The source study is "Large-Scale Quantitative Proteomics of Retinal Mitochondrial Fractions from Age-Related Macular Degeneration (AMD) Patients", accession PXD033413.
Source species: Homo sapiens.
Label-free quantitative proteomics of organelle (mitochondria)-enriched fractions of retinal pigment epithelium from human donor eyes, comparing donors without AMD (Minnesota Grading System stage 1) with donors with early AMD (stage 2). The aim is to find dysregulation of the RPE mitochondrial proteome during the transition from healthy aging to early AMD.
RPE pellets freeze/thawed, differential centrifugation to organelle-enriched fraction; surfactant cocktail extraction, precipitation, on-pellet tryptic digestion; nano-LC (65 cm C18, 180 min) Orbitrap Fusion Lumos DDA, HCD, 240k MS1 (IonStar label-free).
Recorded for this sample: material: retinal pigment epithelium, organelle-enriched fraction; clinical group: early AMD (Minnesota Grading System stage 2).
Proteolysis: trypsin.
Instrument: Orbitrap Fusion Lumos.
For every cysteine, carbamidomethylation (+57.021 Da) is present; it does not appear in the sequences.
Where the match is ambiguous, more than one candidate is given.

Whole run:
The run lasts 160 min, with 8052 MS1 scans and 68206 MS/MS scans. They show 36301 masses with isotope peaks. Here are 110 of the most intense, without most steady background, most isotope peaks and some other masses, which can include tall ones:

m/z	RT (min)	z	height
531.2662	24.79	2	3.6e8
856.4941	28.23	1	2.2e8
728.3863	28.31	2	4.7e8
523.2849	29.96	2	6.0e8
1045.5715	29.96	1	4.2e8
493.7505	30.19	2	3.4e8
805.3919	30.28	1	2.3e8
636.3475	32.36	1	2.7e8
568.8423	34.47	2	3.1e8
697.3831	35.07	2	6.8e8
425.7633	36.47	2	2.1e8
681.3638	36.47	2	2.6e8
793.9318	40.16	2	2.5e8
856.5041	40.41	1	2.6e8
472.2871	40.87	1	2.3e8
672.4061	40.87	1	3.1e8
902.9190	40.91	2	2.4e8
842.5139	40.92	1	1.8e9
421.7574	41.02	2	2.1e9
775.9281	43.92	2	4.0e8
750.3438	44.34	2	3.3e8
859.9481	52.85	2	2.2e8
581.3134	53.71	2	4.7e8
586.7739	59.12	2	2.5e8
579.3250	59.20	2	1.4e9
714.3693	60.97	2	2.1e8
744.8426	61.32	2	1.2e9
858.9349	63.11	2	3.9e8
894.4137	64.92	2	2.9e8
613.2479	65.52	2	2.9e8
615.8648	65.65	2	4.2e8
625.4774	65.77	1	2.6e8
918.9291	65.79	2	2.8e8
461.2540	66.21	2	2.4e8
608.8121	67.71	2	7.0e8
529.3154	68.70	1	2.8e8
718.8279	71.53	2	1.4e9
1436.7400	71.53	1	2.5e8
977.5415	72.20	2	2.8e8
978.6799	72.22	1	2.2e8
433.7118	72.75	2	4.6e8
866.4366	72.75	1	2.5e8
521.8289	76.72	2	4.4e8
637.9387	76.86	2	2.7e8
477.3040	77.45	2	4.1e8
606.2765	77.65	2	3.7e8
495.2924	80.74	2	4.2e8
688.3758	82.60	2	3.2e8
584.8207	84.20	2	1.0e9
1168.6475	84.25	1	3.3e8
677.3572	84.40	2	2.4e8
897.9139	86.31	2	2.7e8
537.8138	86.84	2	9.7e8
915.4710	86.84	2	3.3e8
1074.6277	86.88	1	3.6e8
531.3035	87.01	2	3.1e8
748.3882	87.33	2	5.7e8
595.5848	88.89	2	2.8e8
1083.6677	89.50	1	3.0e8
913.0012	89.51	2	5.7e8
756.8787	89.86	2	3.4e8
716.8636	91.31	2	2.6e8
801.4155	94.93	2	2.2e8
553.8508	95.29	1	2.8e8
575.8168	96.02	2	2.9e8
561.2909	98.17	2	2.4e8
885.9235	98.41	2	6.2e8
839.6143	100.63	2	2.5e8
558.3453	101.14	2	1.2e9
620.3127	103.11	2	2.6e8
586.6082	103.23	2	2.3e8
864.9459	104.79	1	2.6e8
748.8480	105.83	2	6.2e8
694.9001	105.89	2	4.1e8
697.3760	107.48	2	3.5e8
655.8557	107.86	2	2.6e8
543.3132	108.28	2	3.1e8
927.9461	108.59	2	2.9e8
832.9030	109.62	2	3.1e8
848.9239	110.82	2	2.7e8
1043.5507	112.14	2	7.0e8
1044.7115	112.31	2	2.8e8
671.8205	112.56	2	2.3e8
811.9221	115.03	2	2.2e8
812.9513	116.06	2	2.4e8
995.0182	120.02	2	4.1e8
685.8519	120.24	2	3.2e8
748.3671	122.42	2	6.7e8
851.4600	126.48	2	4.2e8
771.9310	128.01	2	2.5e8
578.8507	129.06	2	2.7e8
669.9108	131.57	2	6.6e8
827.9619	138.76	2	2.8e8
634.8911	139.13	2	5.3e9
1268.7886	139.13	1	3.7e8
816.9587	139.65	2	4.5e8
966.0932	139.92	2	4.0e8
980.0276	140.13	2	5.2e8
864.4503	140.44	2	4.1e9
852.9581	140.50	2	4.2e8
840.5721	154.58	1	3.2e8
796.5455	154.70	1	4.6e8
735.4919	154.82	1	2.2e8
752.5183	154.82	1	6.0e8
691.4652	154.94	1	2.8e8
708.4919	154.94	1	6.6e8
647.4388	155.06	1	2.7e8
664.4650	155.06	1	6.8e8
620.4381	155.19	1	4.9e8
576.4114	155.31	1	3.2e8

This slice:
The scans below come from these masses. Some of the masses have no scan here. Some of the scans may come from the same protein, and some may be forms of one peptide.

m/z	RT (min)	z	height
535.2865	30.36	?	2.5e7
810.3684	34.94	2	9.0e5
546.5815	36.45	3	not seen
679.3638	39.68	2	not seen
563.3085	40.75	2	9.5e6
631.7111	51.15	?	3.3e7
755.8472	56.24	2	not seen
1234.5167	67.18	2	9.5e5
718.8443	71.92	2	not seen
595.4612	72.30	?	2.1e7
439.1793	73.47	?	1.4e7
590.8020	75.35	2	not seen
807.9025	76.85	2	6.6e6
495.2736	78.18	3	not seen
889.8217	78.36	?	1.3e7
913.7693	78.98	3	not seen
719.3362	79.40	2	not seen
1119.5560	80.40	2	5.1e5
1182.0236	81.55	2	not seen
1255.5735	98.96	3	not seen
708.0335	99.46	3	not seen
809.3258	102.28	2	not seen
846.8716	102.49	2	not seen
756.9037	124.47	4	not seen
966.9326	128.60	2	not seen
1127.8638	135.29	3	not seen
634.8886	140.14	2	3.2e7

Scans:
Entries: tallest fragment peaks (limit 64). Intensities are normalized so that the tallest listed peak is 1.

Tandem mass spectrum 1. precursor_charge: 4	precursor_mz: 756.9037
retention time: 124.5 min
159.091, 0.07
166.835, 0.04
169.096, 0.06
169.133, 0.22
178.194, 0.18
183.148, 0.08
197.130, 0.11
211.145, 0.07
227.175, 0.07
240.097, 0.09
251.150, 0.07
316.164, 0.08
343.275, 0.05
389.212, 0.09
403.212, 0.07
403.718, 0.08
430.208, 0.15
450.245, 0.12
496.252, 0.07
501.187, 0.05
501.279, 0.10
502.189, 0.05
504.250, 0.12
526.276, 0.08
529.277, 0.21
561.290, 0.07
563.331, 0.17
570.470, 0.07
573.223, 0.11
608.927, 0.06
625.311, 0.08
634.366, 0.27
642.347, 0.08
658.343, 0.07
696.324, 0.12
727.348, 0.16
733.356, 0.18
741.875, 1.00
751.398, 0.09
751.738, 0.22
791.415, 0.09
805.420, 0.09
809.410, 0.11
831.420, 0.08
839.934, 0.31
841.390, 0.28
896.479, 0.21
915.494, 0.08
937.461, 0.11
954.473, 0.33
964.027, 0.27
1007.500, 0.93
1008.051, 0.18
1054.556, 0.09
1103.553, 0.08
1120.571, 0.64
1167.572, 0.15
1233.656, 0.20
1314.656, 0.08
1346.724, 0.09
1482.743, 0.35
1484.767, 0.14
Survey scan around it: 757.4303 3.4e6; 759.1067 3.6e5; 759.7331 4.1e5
Potential peptides: {"HIAQLAGNSDLILPVPAFNVINGGSHAGNK": "99%"}
From: Gamma-enolase (ENO2, P09104)
Ion assignments: 389.21 = y4; 526.28 = y5; 727.35 = y8; 841.39 = y9; 954.47 = y10; 1167.57 = y12; 1314.66 = y13; 1482.74 = y15; 741.88 = y15(2+); 791.42 = y16(2+); 839.93 = y17(2+); 896.48 = y18(2+); 251.15 = b2; 450.25 = b4; 563.33 = b5; 634.37 = b6; 805.42 = b8; 403.21 = b8(2+); 1007.50 = b10; 504.25 = b10(2+); 1120.57 = b11; 1233.66 = b12; 1346.72 = b13; 937.46 = y10-NH3; 733.36 = y15-NH3(2+); 831.42 = y17-NH3(2+); 1103.55 = b11-NH3; 169.10 = internal PA; 169.13 = internal PV-CO; 183.15 = internal LP-CO; 197.13 = internal PV; 211.15 = internal LP; 227.18 = internal LI; 316.16 = internal PAF; 430.21 = internal PAFN; 529.28 = internal PAFNV

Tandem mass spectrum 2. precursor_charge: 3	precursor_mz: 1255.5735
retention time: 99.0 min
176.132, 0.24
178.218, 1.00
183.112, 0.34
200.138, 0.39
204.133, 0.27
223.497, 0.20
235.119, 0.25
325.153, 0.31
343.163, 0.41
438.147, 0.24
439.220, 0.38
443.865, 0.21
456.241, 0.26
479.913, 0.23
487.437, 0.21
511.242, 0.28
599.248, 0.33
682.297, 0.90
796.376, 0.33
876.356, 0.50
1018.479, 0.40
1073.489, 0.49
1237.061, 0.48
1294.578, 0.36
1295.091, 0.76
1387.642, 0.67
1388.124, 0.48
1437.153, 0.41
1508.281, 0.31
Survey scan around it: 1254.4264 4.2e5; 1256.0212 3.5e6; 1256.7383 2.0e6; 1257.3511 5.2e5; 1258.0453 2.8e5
Potential peptides: {"QVDLCNYVSVNGATAHPHIENDGTVYN(+0.98)IGNCFGK": "35%", "QVDLCNYVSVNGATAHPHIENDGTVYNIGN(+0.98)CFGK": "10%"}
Localization is not certain.
From: Retinoid isomerohydrolase (RPE65, Q16518), if the peptide is right
Ion assignments (top candidate): 204.13 = y2; 511.24 = y4; 682.30 = y6; 1073.49 = y9; 1018.48 = y18(2+); 1237.06 = y23(2+); 343.16 = b3; 456.24 = b4; 325.15 = b3-H2O; 439.22 = b4-NH3; 599.25 = b5-NH3; 876.36 = b7-NH3; 200.14 = a2; 235.12 = internal HP; 438.15 = internal CNY

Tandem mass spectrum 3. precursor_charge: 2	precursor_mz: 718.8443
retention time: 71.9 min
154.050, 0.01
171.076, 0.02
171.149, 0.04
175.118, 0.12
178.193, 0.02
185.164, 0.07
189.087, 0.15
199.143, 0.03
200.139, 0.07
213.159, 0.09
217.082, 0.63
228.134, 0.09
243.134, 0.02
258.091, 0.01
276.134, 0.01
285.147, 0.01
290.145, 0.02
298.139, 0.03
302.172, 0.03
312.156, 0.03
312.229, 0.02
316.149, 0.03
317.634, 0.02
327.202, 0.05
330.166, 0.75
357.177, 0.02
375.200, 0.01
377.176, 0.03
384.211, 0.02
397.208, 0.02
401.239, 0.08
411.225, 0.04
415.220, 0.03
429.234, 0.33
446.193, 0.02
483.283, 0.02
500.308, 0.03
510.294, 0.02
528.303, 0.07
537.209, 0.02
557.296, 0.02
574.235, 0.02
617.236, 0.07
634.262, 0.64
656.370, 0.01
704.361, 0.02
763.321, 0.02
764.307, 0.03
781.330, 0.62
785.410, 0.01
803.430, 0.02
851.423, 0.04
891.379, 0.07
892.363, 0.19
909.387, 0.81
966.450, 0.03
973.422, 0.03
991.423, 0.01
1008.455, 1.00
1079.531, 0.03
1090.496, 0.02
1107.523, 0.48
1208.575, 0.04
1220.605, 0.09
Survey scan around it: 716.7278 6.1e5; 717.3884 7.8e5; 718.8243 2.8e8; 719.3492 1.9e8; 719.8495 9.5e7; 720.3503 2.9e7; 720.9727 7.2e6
Potential peptides: {"SEIVVQFPCSDR": "99%"}
From: Retinoid isomerohydrolase (RPE65, Q16518)
Ion assignments: 175.12 = y1; 290.15 = y2; 377.18 = y3; 537.21 = y4; 634.26 = y5; 781.33 = y6; 909.39 = y7; 1008.46 = y8; 1107.52 = y9; 1220.61 = y10; 217.08 = b2; 330.17 = b3; 429.23 = b4; 528.30 = b5; 803.43 = b7; 617.24 = y5-NH3; 763.32 = y6-H2O; 764.31 = y6-NH3; 891.38 = y7-H2O; 892.36 = y7-NH3; 446.19 = y7-H2O(2+); 991.42 = y8-NH3; 1090.50 = y9-NH3; 312.16 = b3-H2O; 411.23 = b4-H2O; 510.29 = b5-H2O; 189.09 = a2; 302.17 = a3; 401.24 = a4; 500.31 = a5; 171.15 = internal VV-CO; 185.16 = internal IV-CO; 199.14 = internal VV; 200.14 = internal VQ-CO; 213.16 = internal IV; 228.13 = internal VQ; 243.13 = internal EI; 258.09 = internal PC; 276.13 = internal QF; 312.23 = internal IVV; 327.20 = internal VVQ; 375.20 = internal VQF

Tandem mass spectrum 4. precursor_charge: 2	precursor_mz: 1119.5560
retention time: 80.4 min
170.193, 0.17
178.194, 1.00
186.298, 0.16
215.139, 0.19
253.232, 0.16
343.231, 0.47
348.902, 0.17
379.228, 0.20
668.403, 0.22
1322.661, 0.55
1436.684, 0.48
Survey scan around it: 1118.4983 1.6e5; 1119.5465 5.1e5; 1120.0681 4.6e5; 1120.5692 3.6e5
Potential peptides: {"TLTLNCVNPENENAPEVPVK": "90%"}
From: Plexin-A1 (PLXNA1, Q9UIW2)
Ion assignments: 343.23 = y3; 668.40 = y6; 1322.66 = y12; 1436.68 = y13; 215.14 = b2

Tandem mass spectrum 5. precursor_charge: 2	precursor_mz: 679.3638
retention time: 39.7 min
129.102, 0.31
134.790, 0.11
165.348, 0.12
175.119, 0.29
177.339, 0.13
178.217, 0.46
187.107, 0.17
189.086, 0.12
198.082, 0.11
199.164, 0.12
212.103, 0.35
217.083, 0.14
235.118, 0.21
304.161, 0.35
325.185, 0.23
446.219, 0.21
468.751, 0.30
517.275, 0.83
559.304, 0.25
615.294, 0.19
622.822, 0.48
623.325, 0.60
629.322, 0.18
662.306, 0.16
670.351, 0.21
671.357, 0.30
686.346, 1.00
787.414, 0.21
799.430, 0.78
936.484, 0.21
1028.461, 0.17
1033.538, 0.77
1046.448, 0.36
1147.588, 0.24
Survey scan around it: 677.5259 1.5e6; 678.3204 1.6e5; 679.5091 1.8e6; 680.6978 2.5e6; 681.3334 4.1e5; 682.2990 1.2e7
Potential peptides: {"IPNPHLGPVEER": "99%"}
From: Dysferlin (DYSF, O75923)
Ion assignments: 175.12 = y1; 304.16 = y2; 629.32 = y5; 686.35 = y6; 799.43 = y7; 936.48 = y8; 468.75 = y8(2+); 1033.54 = y9; 517.28 = y9(2+); 1147.59 = y10; 622.82 = y11(2+); 325.19 = b3; 559.30 = b5; 670.35 = precursor-H2O(2+); 212.10 = internal PN; 235.12 = internal PH; 623.33 = y11(2+)+i

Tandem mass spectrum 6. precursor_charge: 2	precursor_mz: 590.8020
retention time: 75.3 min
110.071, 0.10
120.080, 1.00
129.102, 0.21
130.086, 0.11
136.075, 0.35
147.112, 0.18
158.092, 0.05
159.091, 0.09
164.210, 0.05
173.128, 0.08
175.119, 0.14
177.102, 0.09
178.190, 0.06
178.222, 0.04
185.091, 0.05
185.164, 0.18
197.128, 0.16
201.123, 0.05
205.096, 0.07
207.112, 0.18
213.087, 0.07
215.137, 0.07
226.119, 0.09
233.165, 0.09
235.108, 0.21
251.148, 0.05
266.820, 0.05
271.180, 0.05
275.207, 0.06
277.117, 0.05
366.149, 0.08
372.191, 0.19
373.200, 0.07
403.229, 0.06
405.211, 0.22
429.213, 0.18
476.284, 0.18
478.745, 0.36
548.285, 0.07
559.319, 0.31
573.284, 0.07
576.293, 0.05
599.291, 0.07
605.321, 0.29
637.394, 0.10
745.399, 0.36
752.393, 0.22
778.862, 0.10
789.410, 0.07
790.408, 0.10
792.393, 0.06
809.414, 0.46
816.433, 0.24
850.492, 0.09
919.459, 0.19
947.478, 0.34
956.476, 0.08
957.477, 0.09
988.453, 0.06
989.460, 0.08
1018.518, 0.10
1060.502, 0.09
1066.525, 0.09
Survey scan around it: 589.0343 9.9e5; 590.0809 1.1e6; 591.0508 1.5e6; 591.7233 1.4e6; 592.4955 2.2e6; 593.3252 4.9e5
Potential peptides: {"(-17.03)-QIFGFESNKK": "99%"}
From: Dysferlin (DYSF, O75923)
Ion assignments: 147.11 = y1; 275.21 = y2; 476.28 = y4; 605.32 = y5; 752.39 = y6; 809.41 = y7; 405.21 = y7(2+); 956.48 = y8; 478.75 = y8(2+); 372.19 = b3; 429.21 = b4; 129.10 = y1-H2O; 130.09 = y1-NH3; 792.39 = y7-NH3; 207.11 = b2-H2O; 197.13 = a2; 177.10 = internal FG-CO; 205.10 = internal FG; 277.12 = internal FE; 120.08 = imm F; 957.48 = y8+i
Looks chimeric with: YAMAWGVVER (2+, m/z 591.29): 175.12 = y1; 235.11 = b2; 366.15 = b3; 403.23 = y3; 559.32 = y5; 745.40 = y6; 816.43 = y7; 947.48 = y8; 1018.52 = y9

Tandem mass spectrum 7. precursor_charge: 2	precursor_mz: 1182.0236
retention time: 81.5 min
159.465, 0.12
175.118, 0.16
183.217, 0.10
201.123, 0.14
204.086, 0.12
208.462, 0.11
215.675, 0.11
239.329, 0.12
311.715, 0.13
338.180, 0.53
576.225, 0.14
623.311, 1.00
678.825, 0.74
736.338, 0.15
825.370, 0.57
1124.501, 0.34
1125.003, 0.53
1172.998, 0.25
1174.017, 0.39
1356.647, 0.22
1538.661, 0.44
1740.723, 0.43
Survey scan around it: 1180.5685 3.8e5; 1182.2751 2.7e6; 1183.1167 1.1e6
Potential peptides: {"DIYNQEEDLRFDSDVGEYR": "90%"}
From: HLA class II histocompatibility antigen, DR beta 5 chain (HLA-DRB5, Q30154)
Ion assignments: 175.12 = y1; 338.18 = y2; 623.31 = y5; 825.37 = y7; 1356.65 = y11; 678.83 = y11(2+); 736.34 = y12(2+); 1124.50 = y18(2+); 1538.66 = b12; 1740.72 = b14; 201.12 = a2; 1173.00 = precursor-H2O(2+); 1125.00 = y18(2+)+i

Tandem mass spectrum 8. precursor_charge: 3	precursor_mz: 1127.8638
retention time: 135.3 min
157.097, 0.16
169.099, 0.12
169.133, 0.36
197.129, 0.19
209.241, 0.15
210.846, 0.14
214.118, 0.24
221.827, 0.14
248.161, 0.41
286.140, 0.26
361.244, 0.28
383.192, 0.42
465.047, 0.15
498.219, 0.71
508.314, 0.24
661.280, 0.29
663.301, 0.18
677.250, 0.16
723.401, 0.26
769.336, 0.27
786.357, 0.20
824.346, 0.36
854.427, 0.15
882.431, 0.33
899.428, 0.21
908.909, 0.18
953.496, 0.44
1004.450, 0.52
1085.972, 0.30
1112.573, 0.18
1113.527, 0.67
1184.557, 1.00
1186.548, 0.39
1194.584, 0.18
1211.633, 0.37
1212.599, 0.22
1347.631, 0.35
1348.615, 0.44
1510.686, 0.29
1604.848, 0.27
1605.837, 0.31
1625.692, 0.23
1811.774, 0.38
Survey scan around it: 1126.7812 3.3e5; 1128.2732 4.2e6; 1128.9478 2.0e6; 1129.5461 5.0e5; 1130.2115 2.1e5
Potential peptides: {"GVEVTDNALVNVYPVGEDYYACTETNFITK": "99%"}
From: Retinoid isomerohydrolase (RPE65, Q16518)
Ion assignments: 248.16 = y2; 361.24 = y3; 508.31 = y4; 723.40 = y6; 953.50 = y8; 1113.53 = y9; 1184.56 = y10; 1347.63 = y11; 1510.69 = y12; 1625.69 = y13; 1811.77 = y15; 1004.45 = y17(2+); 1085.97 = y18(2+); 157.10 = b2; 286.14 = b3; 786.36 = b8; 1112.57 = b11; 1211.63 = b12; 769.34 = b8-NH3; 882.43 = b9-NH3; 1194.58 = b12-NH3; 169.13 = internal PV-CO; 197.13 = internal PV; 214.12 = internal VN; 383.19 = internal PVGE; 498.22 = internal PVGED; 661.28 = internal PVGEDY

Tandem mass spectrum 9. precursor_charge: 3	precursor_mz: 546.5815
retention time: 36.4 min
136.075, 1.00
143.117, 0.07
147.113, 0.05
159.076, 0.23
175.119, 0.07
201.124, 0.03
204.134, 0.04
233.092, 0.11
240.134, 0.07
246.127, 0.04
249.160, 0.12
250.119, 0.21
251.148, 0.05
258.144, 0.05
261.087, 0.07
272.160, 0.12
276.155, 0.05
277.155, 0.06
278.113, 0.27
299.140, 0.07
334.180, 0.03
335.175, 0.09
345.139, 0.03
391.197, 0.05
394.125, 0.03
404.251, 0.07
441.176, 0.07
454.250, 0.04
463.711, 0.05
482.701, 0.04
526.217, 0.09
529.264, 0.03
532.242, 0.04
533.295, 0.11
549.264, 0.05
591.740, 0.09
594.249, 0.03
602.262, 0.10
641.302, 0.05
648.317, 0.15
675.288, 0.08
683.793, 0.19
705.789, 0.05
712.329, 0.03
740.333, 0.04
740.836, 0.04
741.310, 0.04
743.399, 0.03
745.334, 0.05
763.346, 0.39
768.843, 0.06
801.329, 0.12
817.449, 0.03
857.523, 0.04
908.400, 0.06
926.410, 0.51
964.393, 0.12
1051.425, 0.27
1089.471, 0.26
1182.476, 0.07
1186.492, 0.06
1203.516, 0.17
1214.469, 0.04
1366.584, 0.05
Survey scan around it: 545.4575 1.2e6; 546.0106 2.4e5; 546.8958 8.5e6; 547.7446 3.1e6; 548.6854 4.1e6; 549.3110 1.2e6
Potential peptides: {"TGLYNYYDDEKEK": "99%"}
From: Serpin H1 (SERPINH1, P50454)
Ion assignments: 147.11 = y1; 276.16 = y2; 404.25 = y3; 533.30 = y4; 648.32 = y5; 763.35 = y6; 926.41 = y7; 463.71 = y7(2+); 1089.47 = y8; 1203.52 = y9; 602.26 = y9(2+); 1366.58 = y10; 683.79 = y10(2+); 740.33 = y11(2+); 768.84 = y12(2+); 159.08 = b2; 272.16 = b3; 549.26 = b5; 712.33 = b6; 258.14 = y2-H2O; 745.33 = y6-H2O; 908.40 = y7-H2O; 1186.49 = y9-NH3; 532.24 = b5-NH3; 249.16 = internal LY-CO; 250.12 = internal YN-CO; 277.16 = internal LY; 278.11 = internal YN; 391.20 = internal LYN; 394.13 = internal YDD; 441.18 = internal YNY; 136.08 = imm Y; 740.84 = y11(2+)+i
Looks chimeric with: ASADLMSYCEEHAR (3+, m/z 547.23): 175.12 = y1; 345.14 = b4; 641.30 = y5; 801.33 = y6; 964.39 = y7; 1051.43 = y8

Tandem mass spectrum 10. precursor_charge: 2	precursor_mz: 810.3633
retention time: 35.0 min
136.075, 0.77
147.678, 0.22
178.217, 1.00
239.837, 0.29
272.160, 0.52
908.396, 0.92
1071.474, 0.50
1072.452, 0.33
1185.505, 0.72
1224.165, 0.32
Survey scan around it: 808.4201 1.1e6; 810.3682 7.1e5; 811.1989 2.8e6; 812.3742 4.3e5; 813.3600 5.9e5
Potential peptides: {"TGLYNYYD(-18.01)DEKEK": "15%", "TGLYNYYDD(-18.01)EKEK": "15%"}
Localization is not certain.
From: Serpin H1 (SERPINH1, P50454), if the peptide is right
Ion assignments (top candidate): 908.40 = y7; 1071.47 = y8; 1185.51 = y9; 272.16 = b3; 136.08 = imm Y

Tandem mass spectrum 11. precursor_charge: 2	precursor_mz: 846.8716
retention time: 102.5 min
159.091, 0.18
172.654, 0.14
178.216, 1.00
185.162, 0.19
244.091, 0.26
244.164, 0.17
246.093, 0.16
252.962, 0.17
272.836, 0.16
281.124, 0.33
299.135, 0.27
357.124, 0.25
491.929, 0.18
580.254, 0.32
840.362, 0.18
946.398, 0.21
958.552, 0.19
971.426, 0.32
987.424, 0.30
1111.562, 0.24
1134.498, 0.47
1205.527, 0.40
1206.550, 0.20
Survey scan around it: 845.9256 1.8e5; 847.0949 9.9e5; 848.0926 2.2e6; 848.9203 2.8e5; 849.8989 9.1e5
Potential peptides: {"EGGMLAYYEVCSWK": "90%"}
From: Chitotriosidase-1 (CHIT1, Q13231)
Ion assignments: 580.25 = y4; 971.43 = y7; 1134.50 = y8; 1205.53 = y9; 244.09 = b3; 357.12 = b4-H2O; 159.09 = imm W

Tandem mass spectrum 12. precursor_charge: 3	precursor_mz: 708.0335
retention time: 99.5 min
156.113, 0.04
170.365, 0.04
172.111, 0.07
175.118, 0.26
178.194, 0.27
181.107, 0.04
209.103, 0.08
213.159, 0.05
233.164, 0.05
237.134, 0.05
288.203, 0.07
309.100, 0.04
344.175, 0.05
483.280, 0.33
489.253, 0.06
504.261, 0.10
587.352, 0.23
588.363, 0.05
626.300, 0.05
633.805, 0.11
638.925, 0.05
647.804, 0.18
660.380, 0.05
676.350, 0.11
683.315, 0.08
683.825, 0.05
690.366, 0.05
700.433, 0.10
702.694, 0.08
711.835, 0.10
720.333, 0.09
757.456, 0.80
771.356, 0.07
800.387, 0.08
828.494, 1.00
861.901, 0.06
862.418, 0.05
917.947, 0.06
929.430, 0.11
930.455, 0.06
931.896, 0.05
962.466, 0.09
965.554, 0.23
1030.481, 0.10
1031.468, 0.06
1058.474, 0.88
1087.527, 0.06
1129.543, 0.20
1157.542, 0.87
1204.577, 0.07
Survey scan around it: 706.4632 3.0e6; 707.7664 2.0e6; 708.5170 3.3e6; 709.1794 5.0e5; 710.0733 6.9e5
Potential peptides: {"SAEQLRDEEVHAGLGELLR": "99%"}
From: Serpin H1 (SERPINH1, P50454)
Ion assignments: 175.12 = y1; 288.20 = y2; 587.35 = y5; 700.43 = y6; 757.46 = y7; 828.49 = y8; 965.55 = y9; 483.28 = y9(2+); 800.39 = b7; 929.43 = b8; 1058.47 = b9; 1157.54 = b10; 647.80 = b11(2+); 683.32 = b12(2+); 711.84 = b13(2+); 917.95 = b17(2+); 1030.48 = a9; 1129.54 = a10; 181.11 = internal HA-CO; 209.10 = internal HA; 237.13 = internal VH

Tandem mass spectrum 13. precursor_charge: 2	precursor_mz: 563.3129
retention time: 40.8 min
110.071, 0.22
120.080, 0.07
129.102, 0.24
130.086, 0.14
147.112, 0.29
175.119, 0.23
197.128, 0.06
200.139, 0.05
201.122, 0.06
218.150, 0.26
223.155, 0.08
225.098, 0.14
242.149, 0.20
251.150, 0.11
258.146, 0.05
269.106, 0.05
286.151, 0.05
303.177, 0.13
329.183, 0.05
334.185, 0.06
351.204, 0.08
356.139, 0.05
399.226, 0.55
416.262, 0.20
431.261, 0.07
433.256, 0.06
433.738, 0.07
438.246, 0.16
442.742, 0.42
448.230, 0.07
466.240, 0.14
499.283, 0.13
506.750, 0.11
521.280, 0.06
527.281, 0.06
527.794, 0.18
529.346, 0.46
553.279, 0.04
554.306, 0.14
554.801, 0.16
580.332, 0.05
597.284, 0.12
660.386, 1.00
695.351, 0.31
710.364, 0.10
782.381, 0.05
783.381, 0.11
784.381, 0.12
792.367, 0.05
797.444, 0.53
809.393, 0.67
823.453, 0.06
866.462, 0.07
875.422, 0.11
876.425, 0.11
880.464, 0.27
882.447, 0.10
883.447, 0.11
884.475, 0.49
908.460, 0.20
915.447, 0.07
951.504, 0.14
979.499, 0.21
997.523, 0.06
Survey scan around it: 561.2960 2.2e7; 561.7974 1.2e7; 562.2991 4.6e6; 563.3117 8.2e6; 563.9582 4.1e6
Potential peptides: {"AGLSHMLIQR": "99%"}
From: Alpha-mannosidase 2 (MAN2A1, Q16706)
Ion assignments: 175.12 = y1; 303.18 = y2; 416.26 = y3; 529.35 = y4; 660.39 = y5; 797.44 = y6; 399.23 = y6(2+); 884.48 = y7; 442.74 = y7(2+); 499.28 = y8(2+); 527.79 = y9(2+); 242.15 = b3; 329.18 = b4; 466.24 = b5; 597.28 = b6; 710.36 = b7; 823.45 = b8; 951.50 = b9; 286.15 = y2-NH3; 866.46 = y7-H2O; 433.74 = y7-H2O(2+); 448.23 = b5-H2O; 438.25 = a5; 554.31 = precursor-H2O(2+); 554.80 = precursor-NH3(2+); 201.12 = internal LS; 225.10 = internal SH; 258.15 = internal GLS; 269.11 = internal HM; 356.14 = internal SHM; 110.07 = imm H
Looks chimeric with: RYIFDNVAK (2+, m/z 563.31): 147.11 = y1; 218.15 = y2; 431.26 = y4; 433.26 = b3; 695.35 = b5; 809.39 = b6; 908.46 = b7; 979.50 = b8

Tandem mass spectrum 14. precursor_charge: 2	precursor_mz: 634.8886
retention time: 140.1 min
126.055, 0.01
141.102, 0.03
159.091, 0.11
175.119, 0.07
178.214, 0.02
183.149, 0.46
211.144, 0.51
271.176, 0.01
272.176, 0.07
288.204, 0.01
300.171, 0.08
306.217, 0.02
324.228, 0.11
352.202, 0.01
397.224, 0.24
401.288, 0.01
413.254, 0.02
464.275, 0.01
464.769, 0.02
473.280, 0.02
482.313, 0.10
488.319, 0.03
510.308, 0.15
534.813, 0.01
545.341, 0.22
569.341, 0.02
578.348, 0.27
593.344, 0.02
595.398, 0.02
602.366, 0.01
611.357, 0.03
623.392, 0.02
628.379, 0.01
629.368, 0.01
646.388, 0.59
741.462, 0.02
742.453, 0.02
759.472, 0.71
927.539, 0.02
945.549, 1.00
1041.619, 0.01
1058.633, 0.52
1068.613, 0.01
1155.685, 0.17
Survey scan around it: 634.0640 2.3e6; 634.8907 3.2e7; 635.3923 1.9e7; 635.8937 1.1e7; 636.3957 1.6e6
Potential peptides: {"IPLWLTGSLLR": "99%"}
From: Retinoid isomerohydrolase (RPE65, Q16518)
Ion assignments: 175.12 = y1; 288.20 = y2; 401.29 = y3; 488.32 = y4; 545.34 = y5; 646.39 = y6; 759.47 = y7; 945.55 = y8; 473.28 = y8(2+); 1058.63 = y9; 1155.69 = y10; 578.35 = y10(2+); 211.14 = b2; 324.23 = b3; 510.31 = b4; 623.39 = b5; 271.18 = y2-NH3; 628.38 = y6-H2O; 629.37 = y6-NH3; 741.46 = y7-H2O; 742.45 = y7-NH3; 927.54 = y8-H2O; 464.28 = y8-H2O(2+); 464.77 = y8-NH3(2+); 1041.62 = y9-NH3; 569.34 = y10-H2O(2+); 306.22 = b3-H2O; 183.15 = a2; 482.31 = a4; 595.40 = a5; 272.18 = internal LW-CO; 300.17 = internal LW; 397.22 = internal PLW; 413.25 = internal LWL; 611.36 = internal PLWLT; 159.09 = imm W

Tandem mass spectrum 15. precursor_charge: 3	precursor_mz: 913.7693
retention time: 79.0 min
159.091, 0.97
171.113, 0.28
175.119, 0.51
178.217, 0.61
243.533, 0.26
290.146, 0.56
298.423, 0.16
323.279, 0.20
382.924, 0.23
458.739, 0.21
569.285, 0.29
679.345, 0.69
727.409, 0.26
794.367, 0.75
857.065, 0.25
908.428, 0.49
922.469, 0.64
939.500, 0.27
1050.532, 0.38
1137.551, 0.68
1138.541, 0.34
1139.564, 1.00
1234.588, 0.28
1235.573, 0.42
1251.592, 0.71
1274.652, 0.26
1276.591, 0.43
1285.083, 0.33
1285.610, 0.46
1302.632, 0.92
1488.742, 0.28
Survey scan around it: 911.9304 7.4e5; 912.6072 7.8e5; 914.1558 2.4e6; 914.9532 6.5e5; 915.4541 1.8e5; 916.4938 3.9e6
Potential peptides: {"AVTELGRPDAEYWNSQKDFLEDR": "99%"}
From: HLA class II histocompatibility antigen, DR beta 5 chain (HLA-DRB5, Q30154)
Ion assignments: 175.12 = y1; 290.15 = y2; 679.35 = y5; 794.37 = y6; 922.47 = y7; 1050.53 = y8; 1137.55 = y9; 569.29 = y9(2+); 1251.59 = y10; 1234.59 = y20(2+); 1285.08 = y21(2+); 857.07 = y21(3+); 171.11 = b2; 727.41 = b7; 939.50 = b9; 1139.56 = b11; 1302.63 = b12; 1276.59 = y21-NH3(2+); 1285.61 = b12-NH3; 159.09 = imm W

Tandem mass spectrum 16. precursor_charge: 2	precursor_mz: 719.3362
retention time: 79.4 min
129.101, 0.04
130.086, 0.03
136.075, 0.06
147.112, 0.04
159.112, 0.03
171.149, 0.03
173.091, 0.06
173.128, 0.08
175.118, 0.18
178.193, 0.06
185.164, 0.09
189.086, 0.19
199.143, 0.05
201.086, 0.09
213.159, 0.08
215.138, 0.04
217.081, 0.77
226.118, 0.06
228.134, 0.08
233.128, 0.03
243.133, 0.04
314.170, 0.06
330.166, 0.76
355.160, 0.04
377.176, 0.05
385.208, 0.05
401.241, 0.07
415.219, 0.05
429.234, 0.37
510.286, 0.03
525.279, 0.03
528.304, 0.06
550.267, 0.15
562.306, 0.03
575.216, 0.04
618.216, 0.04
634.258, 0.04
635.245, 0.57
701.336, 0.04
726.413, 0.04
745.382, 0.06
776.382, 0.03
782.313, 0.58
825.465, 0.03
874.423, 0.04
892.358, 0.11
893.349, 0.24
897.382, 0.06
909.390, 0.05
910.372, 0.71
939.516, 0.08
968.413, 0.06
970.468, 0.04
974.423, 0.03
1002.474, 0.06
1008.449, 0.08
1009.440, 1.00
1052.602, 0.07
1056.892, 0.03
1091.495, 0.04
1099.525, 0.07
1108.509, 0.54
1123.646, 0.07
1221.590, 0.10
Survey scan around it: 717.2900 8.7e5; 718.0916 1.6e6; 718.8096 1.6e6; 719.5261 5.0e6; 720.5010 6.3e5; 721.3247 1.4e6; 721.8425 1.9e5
Potential peptides: no reliable match

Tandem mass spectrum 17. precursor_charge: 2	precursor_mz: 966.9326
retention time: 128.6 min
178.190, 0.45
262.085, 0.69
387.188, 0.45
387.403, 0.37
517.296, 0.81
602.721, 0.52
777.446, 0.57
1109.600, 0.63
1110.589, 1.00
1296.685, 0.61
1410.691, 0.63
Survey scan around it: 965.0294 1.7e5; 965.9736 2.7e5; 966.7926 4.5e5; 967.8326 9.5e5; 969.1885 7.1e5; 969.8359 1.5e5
Potential peptides: {"TCCTDWGQFFLIQEK": "90%"}
From: Glucose-6-phosphate exchanger SLC37A4 (SLC37A4, O43826)
Ion assignments: 517.30 = y4; 777.45 = y6; 1109.60 = y9; 1410.69 = y11; 262.09 = b2; 387.19 = y3-NH3

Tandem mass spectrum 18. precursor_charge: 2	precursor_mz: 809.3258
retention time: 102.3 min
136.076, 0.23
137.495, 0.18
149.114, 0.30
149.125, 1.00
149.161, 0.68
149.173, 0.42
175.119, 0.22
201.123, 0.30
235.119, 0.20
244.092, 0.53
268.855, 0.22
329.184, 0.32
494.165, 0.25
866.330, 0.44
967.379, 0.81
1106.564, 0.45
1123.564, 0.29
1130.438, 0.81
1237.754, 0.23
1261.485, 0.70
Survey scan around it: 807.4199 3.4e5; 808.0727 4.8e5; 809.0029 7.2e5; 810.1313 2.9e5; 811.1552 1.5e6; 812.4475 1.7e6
Potential peptides: no peptide assigned

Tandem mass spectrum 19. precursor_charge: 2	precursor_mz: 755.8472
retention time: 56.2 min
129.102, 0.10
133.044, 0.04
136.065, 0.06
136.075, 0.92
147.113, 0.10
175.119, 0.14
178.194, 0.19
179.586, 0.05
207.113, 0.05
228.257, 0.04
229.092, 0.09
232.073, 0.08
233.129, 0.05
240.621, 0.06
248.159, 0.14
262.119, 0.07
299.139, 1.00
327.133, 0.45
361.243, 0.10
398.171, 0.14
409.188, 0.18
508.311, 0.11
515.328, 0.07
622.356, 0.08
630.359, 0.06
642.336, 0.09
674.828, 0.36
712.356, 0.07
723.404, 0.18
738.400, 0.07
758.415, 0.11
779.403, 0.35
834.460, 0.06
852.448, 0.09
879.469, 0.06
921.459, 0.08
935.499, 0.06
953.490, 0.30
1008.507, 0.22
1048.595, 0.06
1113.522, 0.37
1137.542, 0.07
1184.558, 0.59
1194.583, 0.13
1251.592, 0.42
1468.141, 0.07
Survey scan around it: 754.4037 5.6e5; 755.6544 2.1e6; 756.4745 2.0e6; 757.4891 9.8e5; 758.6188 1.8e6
Against scan 8, the neutral mass is about 1870.89 Da lighter. Shared peaks include that scan's y2, y3, y4, y6, y8, y9 and y10.
Potential peptides: {"YYACTETNFITK": "99%"}
From: Retinoid isomerohydrolase (RPE65, Q16518)
Ion assignments: 147.11 = y1; 248.16 = y2; 361.24 = y3; 508.31 = y4; 622.36 = y5; 723.40 = y6; 852.45 = y7; 953.49 = y8; 1113.52 = y9; 1184.56 = y10; 327.13 = b2; 398.17 = b3; 129.10 = y1-H2O; 299.14 = a2; 232.07 = internal AC; 262.12 = internal NF; 133.04 = imm C(cam); 136.08 = imm Y

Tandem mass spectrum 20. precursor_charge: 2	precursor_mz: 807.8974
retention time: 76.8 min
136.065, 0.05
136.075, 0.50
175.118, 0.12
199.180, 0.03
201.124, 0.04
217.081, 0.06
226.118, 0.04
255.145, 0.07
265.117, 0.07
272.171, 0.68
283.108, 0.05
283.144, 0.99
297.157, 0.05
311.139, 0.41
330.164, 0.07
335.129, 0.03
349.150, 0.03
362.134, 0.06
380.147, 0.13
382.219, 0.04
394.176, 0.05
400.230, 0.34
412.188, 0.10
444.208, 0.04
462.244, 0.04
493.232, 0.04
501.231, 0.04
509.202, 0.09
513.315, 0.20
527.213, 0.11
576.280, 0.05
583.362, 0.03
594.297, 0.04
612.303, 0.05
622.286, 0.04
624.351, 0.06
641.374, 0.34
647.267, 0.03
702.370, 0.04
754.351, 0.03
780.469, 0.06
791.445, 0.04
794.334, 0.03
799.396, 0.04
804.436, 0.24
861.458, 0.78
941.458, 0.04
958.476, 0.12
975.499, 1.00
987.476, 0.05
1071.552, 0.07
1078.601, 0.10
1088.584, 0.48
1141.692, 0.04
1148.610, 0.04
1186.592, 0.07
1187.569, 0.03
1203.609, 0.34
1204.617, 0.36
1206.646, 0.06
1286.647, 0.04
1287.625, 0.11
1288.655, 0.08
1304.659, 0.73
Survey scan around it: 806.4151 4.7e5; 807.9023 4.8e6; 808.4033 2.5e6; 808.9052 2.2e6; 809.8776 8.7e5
Potential peptides: {"FYTDLNGYQIQPR": "99%"}
From: Alpha-mannosidase 2 (MAN2A1, Q16706)
Ion assignments: 175.12 = y1; 272.17 = y2; 400.23 = y3; 513.32 = y4; 641.37 = y5; 804.44 = y6; 861.46 = y7; 975.50 = y8; 1088.58 = y9; 1203.61 = y10; 1304.66 = y11; 311.14 = b2; 412.19 = b3; 527.21 = b4; 255.15 = y2-NH3; 382.22 = y3-H2O; 624.35 = y5-NH3; 958.48 = y8-NH3; 1071.55 = y9-NH3; 1186.59 = y10-NH3; 1286.65 = y11-H2O; 1287.63 = y11-NH3; 394.18 = b3-H2O; 509.20 = b4-H2O; 622.29 = b5-H2O; 794.33 = b7-NH3; 283.14 = a2; 217.08 = internal TD; 226.12 = internal QP; 265.12 = internal YT; 330.16 = internal TDL; 349.15 = internal GYQ; 362.13 = internal YTD-H2O; 380.15 = internal YTD; 444.21 = internal TDLN; 493.23 = internal YTDL; 136.08 = imm Y; 1204.62 = y10+i

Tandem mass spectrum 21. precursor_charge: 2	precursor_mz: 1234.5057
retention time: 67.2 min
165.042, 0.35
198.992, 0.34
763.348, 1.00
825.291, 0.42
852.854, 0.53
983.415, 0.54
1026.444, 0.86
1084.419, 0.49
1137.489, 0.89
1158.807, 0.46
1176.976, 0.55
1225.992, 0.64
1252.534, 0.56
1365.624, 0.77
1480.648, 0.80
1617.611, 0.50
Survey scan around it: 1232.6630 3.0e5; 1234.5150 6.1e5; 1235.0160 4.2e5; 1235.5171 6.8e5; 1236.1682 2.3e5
Potential peptides: {"DWDSPYSHDLDTSADSVGNACR": "90%"}
From: 5'-3' exonuclease PLD3 (PLD3, Q8IV08)
Ion assignments: 763.35 = y7; 1137.49 = y11; 1252.53 = y12; 1365.62 = y13; 1480.65 = y14; 852.85 = y16(2+); 1026.44 = y19(2+); 1176.98 = y21(2+); 1225.99 = precursor-NH3(2+)

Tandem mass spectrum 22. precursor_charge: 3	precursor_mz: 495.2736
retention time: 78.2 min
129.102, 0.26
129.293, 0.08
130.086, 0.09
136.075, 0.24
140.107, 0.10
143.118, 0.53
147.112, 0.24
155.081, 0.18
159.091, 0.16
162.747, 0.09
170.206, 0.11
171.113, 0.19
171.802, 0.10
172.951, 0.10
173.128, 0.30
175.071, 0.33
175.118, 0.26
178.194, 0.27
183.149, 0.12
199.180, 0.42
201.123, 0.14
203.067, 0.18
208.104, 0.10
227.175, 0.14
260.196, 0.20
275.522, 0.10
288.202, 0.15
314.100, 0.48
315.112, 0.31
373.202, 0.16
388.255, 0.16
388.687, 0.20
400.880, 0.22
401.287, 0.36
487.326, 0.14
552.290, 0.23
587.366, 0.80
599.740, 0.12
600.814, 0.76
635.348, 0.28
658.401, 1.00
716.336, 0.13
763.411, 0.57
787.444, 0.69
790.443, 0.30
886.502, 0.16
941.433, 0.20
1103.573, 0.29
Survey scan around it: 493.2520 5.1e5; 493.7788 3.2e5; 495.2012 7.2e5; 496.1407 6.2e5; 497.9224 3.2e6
Potential peptides: {"GLLPGCVYHVQLK": "99%"}
From: BOS complex subunit NOMO2 (NOMO2, Q5JPE7) (or a close relative)
Ion assignments: 147.11 = y1; 260.20 = y2; 388.26 = y3; 487.33 = y4; 787.44 = y6; 886.50 = y7; 1103.57 = y9; 552.29 = y9(2+); 600.81 = y10(2+); 400.88 = y10(3+); 171.11 = b2; 129.10 = y1-H2O; 130.09 = y1-NH3; 143.12 = a2; 315.11 = internal PGC; 136.08 = imm Y

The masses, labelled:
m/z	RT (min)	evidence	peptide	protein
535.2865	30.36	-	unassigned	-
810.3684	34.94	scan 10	TGLYNYYD(-18.01)DEKEK (only a guess)	SERPINH1, if the peptide is right
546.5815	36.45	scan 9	TGLYNYYDDEKEK	SERPINH1
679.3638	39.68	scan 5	IPNPHLGPVEER	DYSF
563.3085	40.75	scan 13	AGLSHMLIQR	MAN2A1
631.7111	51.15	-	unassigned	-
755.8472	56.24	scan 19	YYACTETNFITK	RPE65
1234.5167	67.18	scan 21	DWDSPYSHDLDTSADSVGNACR	PLD3
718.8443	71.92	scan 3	SEIVVQFPCSDR	RPE65
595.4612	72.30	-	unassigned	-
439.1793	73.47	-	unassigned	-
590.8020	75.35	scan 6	(-17.03)-QIFGFESNKK	DYSF
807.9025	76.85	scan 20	FYTDLNGYQIQPR	MAN2A1
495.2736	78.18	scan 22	GLLPGCVYHVQLK	NOMO2 (or a close relative)
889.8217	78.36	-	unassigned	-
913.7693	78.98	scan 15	AVTELGRPDAEYWNSQKDFLEDR	HLA-DRB5
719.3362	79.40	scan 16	unassigned	-
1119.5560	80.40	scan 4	TLTLNCVNPENENAPEVPVK	PLXNA1
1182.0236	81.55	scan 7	DIYNQEEDLRFDSDVGEYR	HLA-DRB5
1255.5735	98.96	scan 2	QVDLCNYVSVNGATAHPHIENDGTVYN(+0.98)IGNCFGK (only a guess)	RPE65, if the peptide is right
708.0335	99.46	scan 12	SAEQLRDEEVHAGLGELLR	SERPINH1
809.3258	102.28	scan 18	unassigned	-
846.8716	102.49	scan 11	EGGMLAYYEVCSWK	CHIT1
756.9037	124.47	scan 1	HIAQLAGNSDLILPVPAFNVINGGSHAGNK	ENO2
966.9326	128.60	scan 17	TCCTDWGQFFLIQEK	SLC37A4
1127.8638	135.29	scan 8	GVEVTDNALVNVYPVGEDYYACTETNFITK	RPE65
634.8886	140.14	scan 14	IPLWLTGSLLR	RPE65

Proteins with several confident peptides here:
- Scans 3, 8, 14 and 19: 4 peptides of Retinoid isomerohydrolase (RPE65, Q16518). These scans cover residues 34-44, 125-154 and 223-234 of its 533 residues. Scan 2 may belong here too.
- Scans 5 and 6: 2 peptides of Dysferlin (DYSF, O75923). These scans cover residues 404-413 and 1738-1749 of its 2080 residues.
- Scans 7 and 15: 2 peptides of HLA class II histocompatibility antigen, DR beta 5 chain (HLA-DRB5, Q30154). These scans cover residues 59-100 of its 266 residues.
- Scans 9 and 12: 2 peptides of Serpin H1 (SERPINH1, P50454). These scans cover residues 98-116 and 240-252 of its 418 residues. Scan 10 may belong here too.
- Scans 13 and 20: 2 peptides of Alpha-mannosidase 2 (MAN2A1, Q16706). These scans cover residues 304-313 and 892-904 of its 1144 residues.